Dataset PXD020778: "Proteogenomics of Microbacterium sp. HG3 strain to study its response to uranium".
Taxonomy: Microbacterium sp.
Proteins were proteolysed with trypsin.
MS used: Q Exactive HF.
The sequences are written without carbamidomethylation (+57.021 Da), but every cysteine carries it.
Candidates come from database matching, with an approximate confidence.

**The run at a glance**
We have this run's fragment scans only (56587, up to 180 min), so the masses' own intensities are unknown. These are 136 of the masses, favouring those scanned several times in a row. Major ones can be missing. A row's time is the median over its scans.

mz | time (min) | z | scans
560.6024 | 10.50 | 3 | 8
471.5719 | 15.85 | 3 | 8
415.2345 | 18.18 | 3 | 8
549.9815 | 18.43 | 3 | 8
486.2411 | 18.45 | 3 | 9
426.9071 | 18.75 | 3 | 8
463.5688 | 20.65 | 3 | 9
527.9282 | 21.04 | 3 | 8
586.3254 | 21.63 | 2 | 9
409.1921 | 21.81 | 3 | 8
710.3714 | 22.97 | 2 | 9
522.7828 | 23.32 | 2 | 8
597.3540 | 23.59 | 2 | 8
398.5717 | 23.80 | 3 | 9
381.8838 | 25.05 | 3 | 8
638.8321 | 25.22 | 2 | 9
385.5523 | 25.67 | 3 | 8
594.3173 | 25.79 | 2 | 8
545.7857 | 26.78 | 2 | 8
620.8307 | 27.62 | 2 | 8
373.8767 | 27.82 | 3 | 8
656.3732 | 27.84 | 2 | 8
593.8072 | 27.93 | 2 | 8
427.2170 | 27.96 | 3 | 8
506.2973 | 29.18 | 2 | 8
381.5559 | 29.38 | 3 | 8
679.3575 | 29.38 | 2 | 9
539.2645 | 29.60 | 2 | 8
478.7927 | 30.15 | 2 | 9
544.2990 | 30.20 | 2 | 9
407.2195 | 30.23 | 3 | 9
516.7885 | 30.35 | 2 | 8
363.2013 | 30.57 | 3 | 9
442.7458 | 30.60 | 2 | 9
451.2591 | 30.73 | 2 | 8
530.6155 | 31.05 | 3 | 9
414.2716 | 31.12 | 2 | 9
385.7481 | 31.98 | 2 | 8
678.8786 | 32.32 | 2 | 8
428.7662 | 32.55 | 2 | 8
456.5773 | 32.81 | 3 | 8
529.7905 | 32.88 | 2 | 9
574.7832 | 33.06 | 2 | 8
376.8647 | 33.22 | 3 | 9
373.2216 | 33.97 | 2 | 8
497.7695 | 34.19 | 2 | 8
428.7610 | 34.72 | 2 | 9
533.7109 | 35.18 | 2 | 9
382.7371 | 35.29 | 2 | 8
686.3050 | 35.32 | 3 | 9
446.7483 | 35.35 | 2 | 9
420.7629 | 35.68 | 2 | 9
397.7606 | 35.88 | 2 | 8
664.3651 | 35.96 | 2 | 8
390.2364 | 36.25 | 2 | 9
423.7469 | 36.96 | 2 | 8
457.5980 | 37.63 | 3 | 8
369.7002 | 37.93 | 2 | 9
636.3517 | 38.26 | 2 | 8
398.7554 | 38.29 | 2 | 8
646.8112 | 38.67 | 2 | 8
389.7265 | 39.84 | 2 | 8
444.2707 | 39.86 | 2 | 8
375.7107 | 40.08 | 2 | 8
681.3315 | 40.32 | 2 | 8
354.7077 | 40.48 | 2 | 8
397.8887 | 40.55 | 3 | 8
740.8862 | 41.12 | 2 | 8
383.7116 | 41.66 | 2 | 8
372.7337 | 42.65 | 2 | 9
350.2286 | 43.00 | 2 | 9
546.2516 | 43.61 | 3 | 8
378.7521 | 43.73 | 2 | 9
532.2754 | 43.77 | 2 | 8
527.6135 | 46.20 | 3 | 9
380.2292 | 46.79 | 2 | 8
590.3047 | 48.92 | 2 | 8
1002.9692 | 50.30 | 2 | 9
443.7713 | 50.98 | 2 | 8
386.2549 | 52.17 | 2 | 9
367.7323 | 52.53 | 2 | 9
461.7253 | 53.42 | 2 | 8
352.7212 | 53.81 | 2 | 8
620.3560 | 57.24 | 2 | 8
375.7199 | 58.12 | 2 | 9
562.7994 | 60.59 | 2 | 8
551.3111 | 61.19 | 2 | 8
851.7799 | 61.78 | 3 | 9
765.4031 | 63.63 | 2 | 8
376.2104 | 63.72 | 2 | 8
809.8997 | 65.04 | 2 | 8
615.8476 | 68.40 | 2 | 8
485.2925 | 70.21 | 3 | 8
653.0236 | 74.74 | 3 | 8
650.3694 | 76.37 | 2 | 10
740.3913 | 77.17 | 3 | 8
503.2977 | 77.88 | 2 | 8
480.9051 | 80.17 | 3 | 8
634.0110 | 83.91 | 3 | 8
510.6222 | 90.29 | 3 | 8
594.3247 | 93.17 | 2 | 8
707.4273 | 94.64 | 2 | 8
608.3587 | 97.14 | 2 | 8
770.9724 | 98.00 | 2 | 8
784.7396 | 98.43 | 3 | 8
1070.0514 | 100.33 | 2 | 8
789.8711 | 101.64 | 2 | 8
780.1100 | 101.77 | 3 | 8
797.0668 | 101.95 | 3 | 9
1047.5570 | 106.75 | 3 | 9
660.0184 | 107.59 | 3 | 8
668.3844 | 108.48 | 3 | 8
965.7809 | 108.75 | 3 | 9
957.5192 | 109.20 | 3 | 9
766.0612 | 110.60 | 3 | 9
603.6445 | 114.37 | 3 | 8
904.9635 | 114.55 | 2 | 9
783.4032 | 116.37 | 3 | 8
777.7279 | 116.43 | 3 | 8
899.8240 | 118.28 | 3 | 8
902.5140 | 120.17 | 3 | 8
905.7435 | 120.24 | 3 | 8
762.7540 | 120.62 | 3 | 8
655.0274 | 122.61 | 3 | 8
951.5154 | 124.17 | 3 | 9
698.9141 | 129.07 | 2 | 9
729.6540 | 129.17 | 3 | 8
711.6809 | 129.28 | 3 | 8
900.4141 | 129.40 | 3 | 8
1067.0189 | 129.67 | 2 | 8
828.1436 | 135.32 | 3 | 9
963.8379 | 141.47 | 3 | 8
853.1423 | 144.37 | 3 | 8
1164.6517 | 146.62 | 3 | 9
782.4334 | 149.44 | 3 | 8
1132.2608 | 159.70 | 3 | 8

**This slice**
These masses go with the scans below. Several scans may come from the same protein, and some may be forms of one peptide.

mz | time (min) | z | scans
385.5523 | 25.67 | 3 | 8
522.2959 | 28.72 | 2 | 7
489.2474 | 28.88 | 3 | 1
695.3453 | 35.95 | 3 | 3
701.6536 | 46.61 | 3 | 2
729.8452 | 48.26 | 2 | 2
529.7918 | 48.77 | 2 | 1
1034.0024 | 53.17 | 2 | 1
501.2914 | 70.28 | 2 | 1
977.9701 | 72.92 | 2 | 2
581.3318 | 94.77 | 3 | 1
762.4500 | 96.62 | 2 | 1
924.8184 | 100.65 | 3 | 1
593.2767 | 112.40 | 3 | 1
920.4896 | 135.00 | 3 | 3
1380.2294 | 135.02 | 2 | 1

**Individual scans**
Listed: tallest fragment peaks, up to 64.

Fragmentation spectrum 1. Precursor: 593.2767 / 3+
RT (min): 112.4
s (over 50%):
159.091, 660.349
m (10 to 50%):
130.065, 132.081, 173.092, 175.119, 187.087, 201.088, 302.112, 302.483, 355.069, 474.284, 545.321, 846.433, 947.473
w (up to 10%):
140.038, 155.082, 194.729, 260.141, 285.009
Candidate: AEEWDSITWDAWLR
How sure: 0.99
Competing matches: none in contention
Annotation: 159.091 [immonium W]; 173.092 [a2]; 175.119 [y1]; 201.088 [b2]; 302.112 [int WD]; 474.284 [y3]; 545.321 [y4]; 660.349 [y5]; 846.433 [y6]; 947.473 [y7]

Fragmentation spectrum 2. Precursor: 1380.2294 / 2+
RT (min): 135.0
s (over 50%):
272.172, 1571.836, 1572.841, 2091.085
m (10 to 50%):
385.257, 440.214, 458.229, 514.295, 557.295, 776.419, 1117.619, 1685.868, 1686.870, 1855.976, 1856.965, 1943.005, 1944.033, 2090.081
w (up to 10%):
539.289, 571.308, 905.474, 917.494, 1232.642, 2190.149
Candidate: LSEAGLVFSGLNPELDLVEYVELPR
How sure: 0.99
Competing matches: none in contention
Annotation: 272.172 [y2]; 385.257 [y3]; 440.214 [b5-H2O]; 458.229 [b5]; 514.295 [y4]; 571.308 [b6]; 776.419 [y6]; 905.474 [y7]; 1117.619 [y9]; 1232.642 [y10]; 1571.836 [y13]; 1572.841 [y13 iso1]; 1685.868 [y14]; 1686.870 [y14 iso1]; 1855.976 [y16]; 1943.005 [y17]; 2090.081 [y18]

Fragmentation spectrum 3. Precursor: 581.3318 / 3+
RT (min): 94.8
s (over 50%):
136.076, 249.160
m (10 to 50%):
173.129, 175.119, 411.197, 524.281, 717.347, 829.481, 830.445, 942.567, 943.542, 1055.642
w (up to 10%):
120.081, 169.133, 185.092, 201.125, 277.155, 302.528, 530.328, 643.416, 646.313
Candidate: YITTAHLIADIELLR
How sure: 0.99
Competing matches: none in contention
Annotation: 136.076 [immonium Y]; 175.119 [y1]; 249.160 [a2]; 277.155 [b2]; 411.197 [int TTAH]; 530.328 [y4]; 643.416 [y5]; 829.481 [y7]; 942.567 [y8]; 1055.642 [y9]

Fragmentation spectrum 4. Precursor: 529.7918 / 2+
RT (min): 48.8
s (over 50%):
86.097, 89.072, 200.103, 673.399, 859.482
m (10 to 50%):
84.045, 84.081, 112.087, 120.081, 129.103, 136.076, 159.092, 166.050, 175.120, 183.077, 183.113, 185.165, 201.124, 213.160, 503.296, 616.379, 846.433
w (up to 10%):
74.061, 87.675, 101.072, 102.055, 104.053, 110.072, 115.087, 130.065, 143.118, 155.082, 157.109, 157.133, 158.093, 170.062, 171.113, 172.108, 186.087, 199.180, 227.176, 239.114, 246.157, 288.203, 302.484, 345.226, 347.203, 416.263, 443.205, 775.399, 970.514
Candidate: AQWGISAVAR
How sure: 0.99
Competing matches: none in contention
Annotation: 84.045 [immonium Q-NH3]; 86.097 [immonium L/I]; 101.072 [immonium Q]; 112.087 [immonium R-NH3]; 143.118 [int GI-CO]; 157.109 [y1-H2O]; 158.093 [y1-NH3]; 159.092 [immonium W]; 171.113 [int GI]; 172.108 [a2]; 175.120 [y1]; 183.077 [b2-NH3]; 183.113 [int IS-H2O]; 200.103 [b2]; 201.124 [int IS]; 246.157 [y2]; 345.226 [y3]; 416.263 [y4]; 443.205 [b4]; 503.296 [y5]; 616.379 [y6]; 673.399 [y7]; 859.482 [y8]; 970.514 [y9-NH3]

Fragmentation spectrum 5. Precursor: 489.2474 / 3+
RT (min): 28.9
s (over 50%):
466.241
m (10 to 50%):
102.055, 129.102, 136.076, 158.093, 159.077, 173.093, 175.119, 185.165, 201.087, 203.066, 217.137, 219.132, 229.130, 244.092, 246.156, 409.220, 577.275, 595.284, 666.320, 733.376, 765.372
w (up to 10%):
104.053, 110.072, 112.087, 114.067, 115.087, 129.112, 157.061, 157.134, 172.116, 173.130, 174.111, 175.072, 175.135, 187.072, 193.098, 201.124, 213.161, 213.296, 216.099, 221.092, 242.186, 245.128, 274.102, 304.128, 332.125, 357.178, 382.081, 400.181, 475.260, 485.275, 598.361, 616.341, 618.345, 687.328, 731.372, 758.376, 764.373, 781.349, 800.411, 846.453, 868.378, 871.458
Candidate: LKNELSDAEGYAR
How sure: 0.98
Competing matches: none in contention
Annotation: 102.055 [immonium E]; 112.087 [immonium R-NH3]; 129.112 [immonium R]; 136.076 [immonium Y]; 158.093 [y1-NH3]; 159.077 [int DA-CO]; 173.093 [int AE-CO]; 173.130 [int LS-CO]; 175.072 [int SD-CO]; 175.119 [y1]; 187.072 [int DA]; 193.098 [int GY-CO]; 201.087 [int AE]; 201.124 [int LS]; 203.066 [int SD]; 216.099 [int NE-CO]; 221.092 [int GY]; 229.130 [y2-NH3]; 242.186 [b2]; 244.092 [int NE]; 246.156 [y2]; 274.102 [int SDA]; 357.178 [int NEL]; 409.220 [y3]; 466.241 [y4]; 485.275 [b4]; 577.275 [y5-H2O]; 595.284 [y5]; 598.361 [b5]; 666.320 [y6]; 781.349 [y7]; 800.411 [b7]; 868.378 [y8]; 871.458 [b8]

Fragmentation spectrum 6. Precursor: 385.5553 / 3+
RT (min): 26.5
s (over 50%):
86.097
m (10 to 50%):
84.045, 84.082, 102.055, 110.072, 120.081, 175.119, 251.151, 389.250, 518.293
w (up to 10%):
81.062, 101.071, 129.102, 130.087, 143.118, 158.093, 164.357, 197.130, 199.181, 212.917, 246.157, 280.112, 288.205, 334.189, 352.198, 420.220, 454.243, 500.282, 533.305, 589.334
Candidate: LHTLTAETLR
How sure: 0.99
Competing matches: none in contention
Annotation: 84.045 [immonium E-H2O]; 86.097 [immonium L/I]; 102.055 [immonium E]; 110.072 [immonium H]; 158.093 [y1-NH3]; 175.119 [y1]; 251.151 [b2]; 288.205 [y2]; 334.189 [b3-H2O]; 352.198 [b3]; 389.250 [y3]; 500.282 [y4-H2O]; 518.293 [y4]; 589.334 [y5]

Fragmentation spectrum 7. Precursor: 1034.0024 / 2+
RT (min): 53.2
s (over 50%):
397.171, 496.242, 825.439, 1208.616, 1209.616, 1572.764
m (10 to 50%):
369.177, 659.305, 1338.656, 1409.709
Candidate: [Gln->pyro-Glu]-QADVVYAEPTNAPPHGYVR
How sure: 0.90
Competing matches: none in contention
Annotation: 369.177 [a4]; 397.171 [b4]; 496.242 [b5]; 659.305 [b6]; 825.439 [y7]; 1208.616 [y11]; 1209.616 [y11 iso1]

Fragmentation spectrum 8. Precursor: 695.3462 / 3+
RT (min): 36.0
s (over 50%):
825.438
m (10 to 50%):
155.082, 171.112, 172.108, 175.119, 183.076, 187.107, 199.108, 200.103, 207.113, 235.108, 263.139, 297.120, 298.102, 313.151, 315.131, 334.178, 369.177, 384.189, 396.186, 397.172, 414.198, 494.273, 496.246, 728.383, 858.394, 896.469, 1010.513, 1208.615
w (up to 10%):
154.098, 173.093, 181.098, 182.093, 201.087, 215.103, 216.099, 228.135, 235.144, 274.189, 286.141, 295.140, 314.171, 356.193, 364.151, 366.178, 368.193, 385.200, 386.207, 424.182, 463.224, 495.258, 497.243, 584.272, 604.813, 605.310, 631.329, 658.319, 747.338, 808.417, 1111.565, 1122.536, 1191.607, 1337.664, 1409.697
Against scan 7, this peptide measures about 17.03 Da heavier. Recurring here: scan 7's y7 and y11. Moved by the same mass: scan 7's b4 to 414.198.
Candidate: QADVVYAEPTNAPPHGYVR
How sure: 0.99
Competing matches: none in contention
Annotation: 171.112 [int PT-CO]; 172.108 [a2]; 173.093 [int AE-CO]; 175.119 [y1]; 181.098 [int PT-H2O]; 182.093 [b2-H2O]; 183.076 [b2-NH3]; 187.107 [int DV-CO]; 199.108 [int PT]; 200.103 [b2]; 201.087 [int AE]; 207.113 [int YA-CO]; 215.103 [int DV]; 216.099 [int TN]; 235.108 [int YA]; 235.144 [int VY-CO]; 263.139 [int VY]; 274.189 [y2]; 286.141 [int ADV]; 295.140 [int PTN-H2O]; 297.120 [b3-H2O]; 298.102 [b3-NH3]; 313.151 [int PTN]; 314.171 [int DVV]; 315.131 [b3]; 334.178 [int VYA]; 364.151 [int YAE]; 384.189 [int PTNA]; 386.207 [a4]; 396.186 [b4-H2O]; 397.172 [b4-NH3]; 414.198 [b4]; 494.273 [y4]; 495.258 [b5-H2O]; 496.246 [b5-NH3]; 497.243 [y9-NH3 2+]; 604.813 [y11 2+]; 605.310 [y11 2+ iso1]; 631.329 [y5]; 658.319 [b6-H2O]; 728.383 [y6]; 808.417 [y7-NH3]; 825.438 [y7]; 858.394 [b8-H2O]; 896.469 [y8]; 1010.513 [y9]; 1111.565 [y10]; 1208.615 [y11]; 1337.664 [y12]

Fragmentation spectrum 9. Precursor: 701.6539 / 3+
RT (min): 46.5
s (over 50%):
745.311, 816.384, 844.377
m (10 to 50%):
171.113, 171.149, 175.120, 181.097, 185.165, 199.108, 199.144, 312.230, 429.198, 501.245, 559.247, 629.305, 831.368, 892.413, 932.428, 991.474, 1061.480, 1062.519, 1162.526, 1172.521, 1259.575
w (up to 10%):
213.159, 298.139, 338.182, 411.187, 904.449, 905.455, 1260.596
Candidate: TRADDEGVPTETMAQYYR
How sure: 0.99
Competing matches: none in contention
Annotation: 171.113 [int PT-CO]; 175.120 [y1]; 181.097 [int PT-H2O]; 199.108 [int PT]; 338.182 [y2]; 429.198 [int PTET]; 501.245 [y3]; 559.247 [b5]; 629.305 [y4]; 745.311 [b7]; 816.384 [a8]; 844.377 [b8]; 932.428 [y7]; 1061.480 [y8]; 1162.526 [y9]; 1259.575 [y10]

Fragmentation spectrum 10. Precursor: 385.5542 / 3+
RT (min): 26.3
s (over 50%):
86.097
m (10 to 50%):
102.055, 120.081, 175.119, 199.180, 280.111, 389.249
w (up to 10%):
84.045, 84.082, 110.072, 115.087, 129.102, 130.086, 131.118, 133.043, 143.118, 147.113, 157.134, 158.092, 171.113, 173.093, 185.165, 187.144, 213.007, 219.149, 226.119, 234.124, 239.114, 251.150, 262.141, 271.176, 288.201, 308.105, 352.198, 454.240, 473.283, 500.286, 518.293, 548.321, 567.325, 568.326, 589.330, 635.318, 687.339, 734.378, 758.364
The same precursor as scan 6 and at about the same time. Shared peaks include that scan's b2, b3, y1, y2, y3, y4 and y5.
Candidate: LHTLTAETLR
How sure: 0.99
Competing matches: none in contention
Annotation: 84.045 [immonium E-H2O]; 86.097 [immonium L/I]; 102.055 [immonium E]; 110.072 [immonium H]; 158.092 [y1-NH3]; 173.093 [int TA]; 175.119 [y1]; 239.114 [int HT]; 251.150 [b2]; 271.176 [y2-NH3]; 288.201 [y2]; 352.198 [b3]; 389.249 [y3]; 500.286 [y4-H2O]; 518.293 [y4]; 548.321 [b5-H2O]; 589.330 [y5]

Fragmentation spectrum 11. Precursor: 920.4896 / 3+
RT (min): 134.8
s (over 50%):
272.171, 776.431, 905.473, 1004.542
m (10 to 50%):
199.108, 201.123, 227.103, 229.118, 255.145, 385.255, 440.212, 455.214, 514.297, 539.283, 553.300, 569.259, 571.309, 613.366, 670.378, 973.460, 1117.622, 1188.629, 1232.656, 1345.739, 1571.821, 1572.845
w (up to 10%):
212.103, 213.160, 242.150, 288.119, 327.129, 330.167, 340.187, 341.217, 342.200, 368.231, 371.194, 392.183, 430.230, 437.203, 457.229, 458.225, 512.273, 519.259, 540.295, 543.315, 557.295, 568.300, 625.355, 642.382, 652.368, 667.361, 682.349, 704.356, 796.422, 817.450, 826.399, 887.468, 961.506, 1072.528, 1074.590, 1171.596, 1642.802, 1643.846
The same neutral mass as scan 2, in a different charge state and at about the same time. The peaks in common include that scan's y2, y3, y4, y6, y7, y9, y10 and y13.
Candidate: LSEAGLVFSGLNPELDLVEYVELPR
How sure: 0.99
Competing matches: none in contention
Annotation: 199.108 [int PE-CO]; 201.123 [b2]; 212.103 [int NP]; 213.160 [int LV]; 227.103 [int PE]; 229.118 [int LD]; 242.150 [int AGL]; 255.145 [y2-NH3]; 272.171 [y2]; 288.119 [int SEA]; 330.167 [b3]; 340.187 [int PEL]; 341.217 [int AGLV]; 342.200 [int LDL]; 368.231 [y3-NH3]; 371.194 [int EAGL]; 385.255 [y3]; 392.183 [int VEY]; 430.230 [a5]; 440.212 [b5-H2O]; 455.214 [int PELD]; 457.229 [int DLVE]; 458.225 [b5]; 514.297 [y4]; 543.315 [a6]; 553.300 [b6-H2O]; 568.300 [int PELDL]; 571.309 [b6]; 613.366 [y5]; 642.382 [a7]; 652.368 [b7-H2O]; 670.378 [b7]; 776.431 [y6]; 817.450 [b8]; 887.468 [y7-H2O]; 905.473 [y7]; 961.506 [b10]; 1004.542 [y8]; 1074.590 [b11]; 1117.622 [y9]; 1171.596 [b12-NH3]; 1188.629 [b12]; 1232.656 [y10]; 1345.739 [y11]; 1571.821 [y13]

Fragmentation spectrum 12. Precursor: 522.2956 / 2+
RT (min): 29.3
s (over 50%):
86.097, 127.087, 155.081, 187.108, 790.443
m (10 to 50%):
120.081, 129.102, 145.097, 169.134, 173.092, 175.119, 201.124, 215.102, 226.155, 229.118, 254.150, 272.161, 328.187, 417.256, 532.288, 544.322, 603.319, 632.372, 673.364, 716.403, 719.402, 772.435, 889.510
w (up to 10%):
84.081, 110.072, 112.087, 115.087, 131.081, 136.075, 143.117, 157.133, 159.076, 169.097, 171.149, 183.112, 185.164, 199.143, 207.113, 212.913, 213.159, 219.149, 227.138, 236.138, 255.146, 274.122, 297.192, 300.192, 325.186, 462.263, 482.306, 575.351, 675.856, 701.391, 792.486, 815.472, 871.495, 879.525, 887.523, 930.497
Candidate: GPVASGLTSVR
How sure: 0.99
Competing matches: none in contention
Annotation: 86.097 [immonium L/I]; 112.087 [immonium R-NH3]; 127.087 [a2]; 131.081 [int AS-CO]; 155.081 [b2]; 159.076 [int AS]; 169.097 [int SV-H2O]; 175.119 [y1]; 187.108 [int SV]; 226.155 [a3]; 236.138 [b3-H2O]; 254.150 [b3]; 272.161 [int GLT]; 297.192 [a4]; 325.186 [b4]; 462.263 [y4]; 575.351 [y5]; 632.372 [y6]; 701.391 [y7-H2O]; 719.402 [y7]; 772.435 [y8-H2O]; 790.443 [y8]; 871.495 [y9-H2O]; 889.510 [y9]

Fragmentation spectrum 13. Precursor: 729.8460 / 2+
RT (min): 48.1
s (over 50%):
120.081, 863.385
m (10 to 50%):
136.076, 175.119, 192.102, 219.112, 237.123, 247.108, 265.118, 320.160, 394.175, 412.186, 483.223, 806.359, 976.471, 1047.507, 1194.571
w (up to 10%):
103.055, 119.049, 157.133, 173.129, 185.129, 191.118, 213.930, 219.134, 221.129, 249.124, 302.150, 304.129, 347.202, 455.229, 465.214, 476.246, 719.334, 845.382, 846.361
Candidate: YTFAIGSNEEATR
How sure: 0.99
Competing matches: none in contention
Annotation: 120.081 [immonium F]; 136.076 [immonium Y]; 157.133 [int AI-CO]; 175.119 [y1]; 185.129 [int AI]; 191.118 [int FA-CO]; 219.112 [int FA]; 221.129 [int TF-CO]; 237.123 [a2]; 247.108 [b2-H2O]; 249.124 [int TF]; 265.118 [b2]; 302.150 [int TFA-H2O]; 320.160 [int TFA]; 347.202 [y3]; 394.175 [b3-H2O]; 412.186 [b3]; 455.229 [a4]; 465.214 [b4-H2O]; 476.246 [y4]; 483.223 [b4]; 719.334 [y6]; 806.359 [y7]; 845.382 [y8-H2O]; 846.361 [y8-NH3]; 863.385 [y8]; 976.471 [y9]; 1047.507 [y10]; 1194.571 [y11]

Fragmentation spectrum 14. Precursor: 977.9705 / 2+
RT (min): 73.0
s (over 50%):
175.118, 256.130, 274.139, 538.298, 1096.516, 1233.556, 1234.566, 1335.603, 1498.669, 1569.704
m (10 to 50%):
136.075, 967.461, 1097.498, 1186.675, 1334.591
Candidate: SSVLAYTHEWQDYVTR
How sure: 0.90
Competing matches: none in contention
Annotation: 136.075 [immonium Y]; 175.118 [y1]; 256.130 [b3-H2O]; 274.139 [b3]; 538.298 [y4]; 967.461 [y7]; 1096.516 [y8]; 1233.556 [y9]; 1234.566 [y9 iso1]

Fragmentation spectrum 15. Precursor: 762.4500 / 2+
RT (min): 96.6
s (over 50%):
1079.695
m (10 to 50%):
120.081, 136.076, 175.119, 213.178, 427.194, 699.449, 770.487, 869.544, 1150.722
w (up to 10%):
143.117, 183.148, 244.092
Candidate: GTSGAAPIVAGVAALIR
How sure: 0.90
Competing matches: none in contention
Annotation: 175.119 [y1]; 427.194 [b6-H2O]; 699.449 [y7]; 770.487 [y8]; 869.544 [y9]; 1079.695 [y11]; 1150.722 [y12]

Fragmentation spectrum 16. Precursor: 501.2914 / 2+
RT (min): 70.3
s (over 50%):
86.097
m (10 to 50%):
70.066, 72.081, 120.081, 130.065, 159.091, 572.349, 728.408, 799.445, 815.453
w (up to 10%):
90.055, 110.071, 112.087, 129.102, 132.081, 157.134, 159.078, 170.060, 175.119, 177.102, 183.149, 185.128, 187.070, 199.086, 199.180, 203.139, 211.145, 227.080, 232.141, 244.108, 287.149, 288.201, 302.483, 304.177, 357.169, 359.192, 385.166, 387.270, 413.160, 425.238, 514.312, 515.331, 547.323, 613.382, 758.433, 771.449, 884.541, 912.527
Candidate: FRPLVDALA
How sure: 0.95
Competing matches: none in contention
Annotation: 70.066 [immonium P]; 72.081 [immonium V]; 86.097 [immonium L/I]; 90.055 [y1]; 112.087 [immonium R-NH3]; 120.081 [immonium F]; 159.078 [int DA-CO]; 183.149 [int PL-CO]; 185.128 [y2-H2O]; 187.070 [int DA]; 203.139 [y2]; 211.145 [int PL]; 287.149 [b2-NH3]; 304.177 [b2]; 425.238 [int PLVD]; 514.312 [b4]; 613.382 [b5]; 728.408 [b6]; 771.449 [a7]; 799.445 [b7]; 884.541 [a8]; 912.527 [b8]
Apparently also in the isolation window: WGWGQVIR, charge 2, m/z 501.27; its peaks: 175.119 [y1]; 244.108 [b2]; 288.201 [y2]; 387.270 [y3]; 515.331 [y4]; 572.349 [y5]; 758.433 [y6]; 815.453 [y7]

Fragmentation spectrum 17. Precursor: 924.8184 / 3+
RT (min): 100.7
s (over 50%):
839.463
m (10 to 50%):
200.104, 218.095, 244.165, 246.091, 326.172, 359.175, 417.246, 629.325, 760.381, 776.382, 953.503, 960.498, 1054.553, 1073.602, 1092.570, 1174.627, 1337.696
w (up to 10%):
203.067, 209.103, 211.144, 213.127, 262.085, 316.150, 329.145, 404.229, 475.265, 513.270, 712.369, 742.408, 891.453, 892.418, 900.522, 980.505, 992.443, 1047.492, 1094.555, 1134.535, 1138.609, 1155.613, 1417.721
Candidate: SDLEGLGVHALPIDLSTTNPLPDLER
How sure: 0.45
Competing matches: SDLEGLGVHALPIDLSTTNPLPDIER (confidence 0.45)
I/L variants: identical fragment masses.
Annotation for the leading candidate: 203.067 [b2]; 209.103 [int HA]; 211.144 [int LP]; 316.150 [b3]; 326.172 [int PID]; 417.246 [y3]; 629.325 [y5]; 742.408 [y6]; 839.463 [y7]; 953.503 [y8]; 1054.553 [y9]; 1092.570 [b11]; 1337.696 [y12-H2O]; 1417.721 [b14]

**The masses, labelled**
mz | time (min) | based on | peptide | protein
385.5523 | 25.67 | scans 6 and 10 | LHTLTAETLR | -
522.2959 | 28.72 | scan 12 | GPVASGLTSVR | Uncharacterized protein (A0ACD4B1E2)
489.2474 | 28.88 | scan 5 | LKNELSDAEGYAR | -
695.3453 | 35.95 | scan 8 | QADVVYAEPTNAPPHGYVR | -
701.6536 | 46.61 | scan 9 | TRADDEGVPTETMAQYYR | -
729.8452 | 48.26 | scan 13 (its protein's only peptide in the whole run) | YTFAIGSNEEATR | ABC transporter permease (A0ACD4B5G1) (rests on one peptide)
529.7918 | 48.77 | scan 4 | AQWGISAVAR | Uncharacterized protein (A0ACD4B1E2)
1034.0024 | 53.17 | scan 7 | [Gln->pyro-Glu]-QADVVYAEPTNAPPHGYVR | -
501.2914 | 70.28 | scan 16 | FRPLVDALA | isochorismate synthase (A0AAD3X336)
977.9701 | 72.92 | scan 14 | SSVLAYTHEWQDYVTR | -
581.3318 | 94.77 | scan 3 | YITTAHLIADIELLR | -
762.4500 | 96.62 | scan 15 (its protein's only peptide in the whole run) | GTSGAAPIVAGVAALIR | S8 family serine peptidase (A0ACD4B2X0) (rests on one peptide)
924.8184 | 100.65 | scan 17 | SDLEGLGVHALPIDLSTTNPLPDLER (I or L uncertain) | homocysteine desulfhydrase (A0AAJ5VB38)
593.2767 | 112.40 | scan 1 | AEEWDSITWDAWLR | -
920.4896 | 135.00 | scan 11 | LSEAGLVFSGLNPELDLVEYVELPR | -
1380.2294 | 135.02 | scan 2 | LSEAGLVFSGLNPELDLVEYVELPR | -

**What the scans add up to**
- Scans 4 and 12: 2 peptides of Uncharacterized protein (NMQ05_09395, A0ACD4B1E2, Microbacterium maritypicum). These scans cover residues 125-134 and 205-215 of its 221 residues.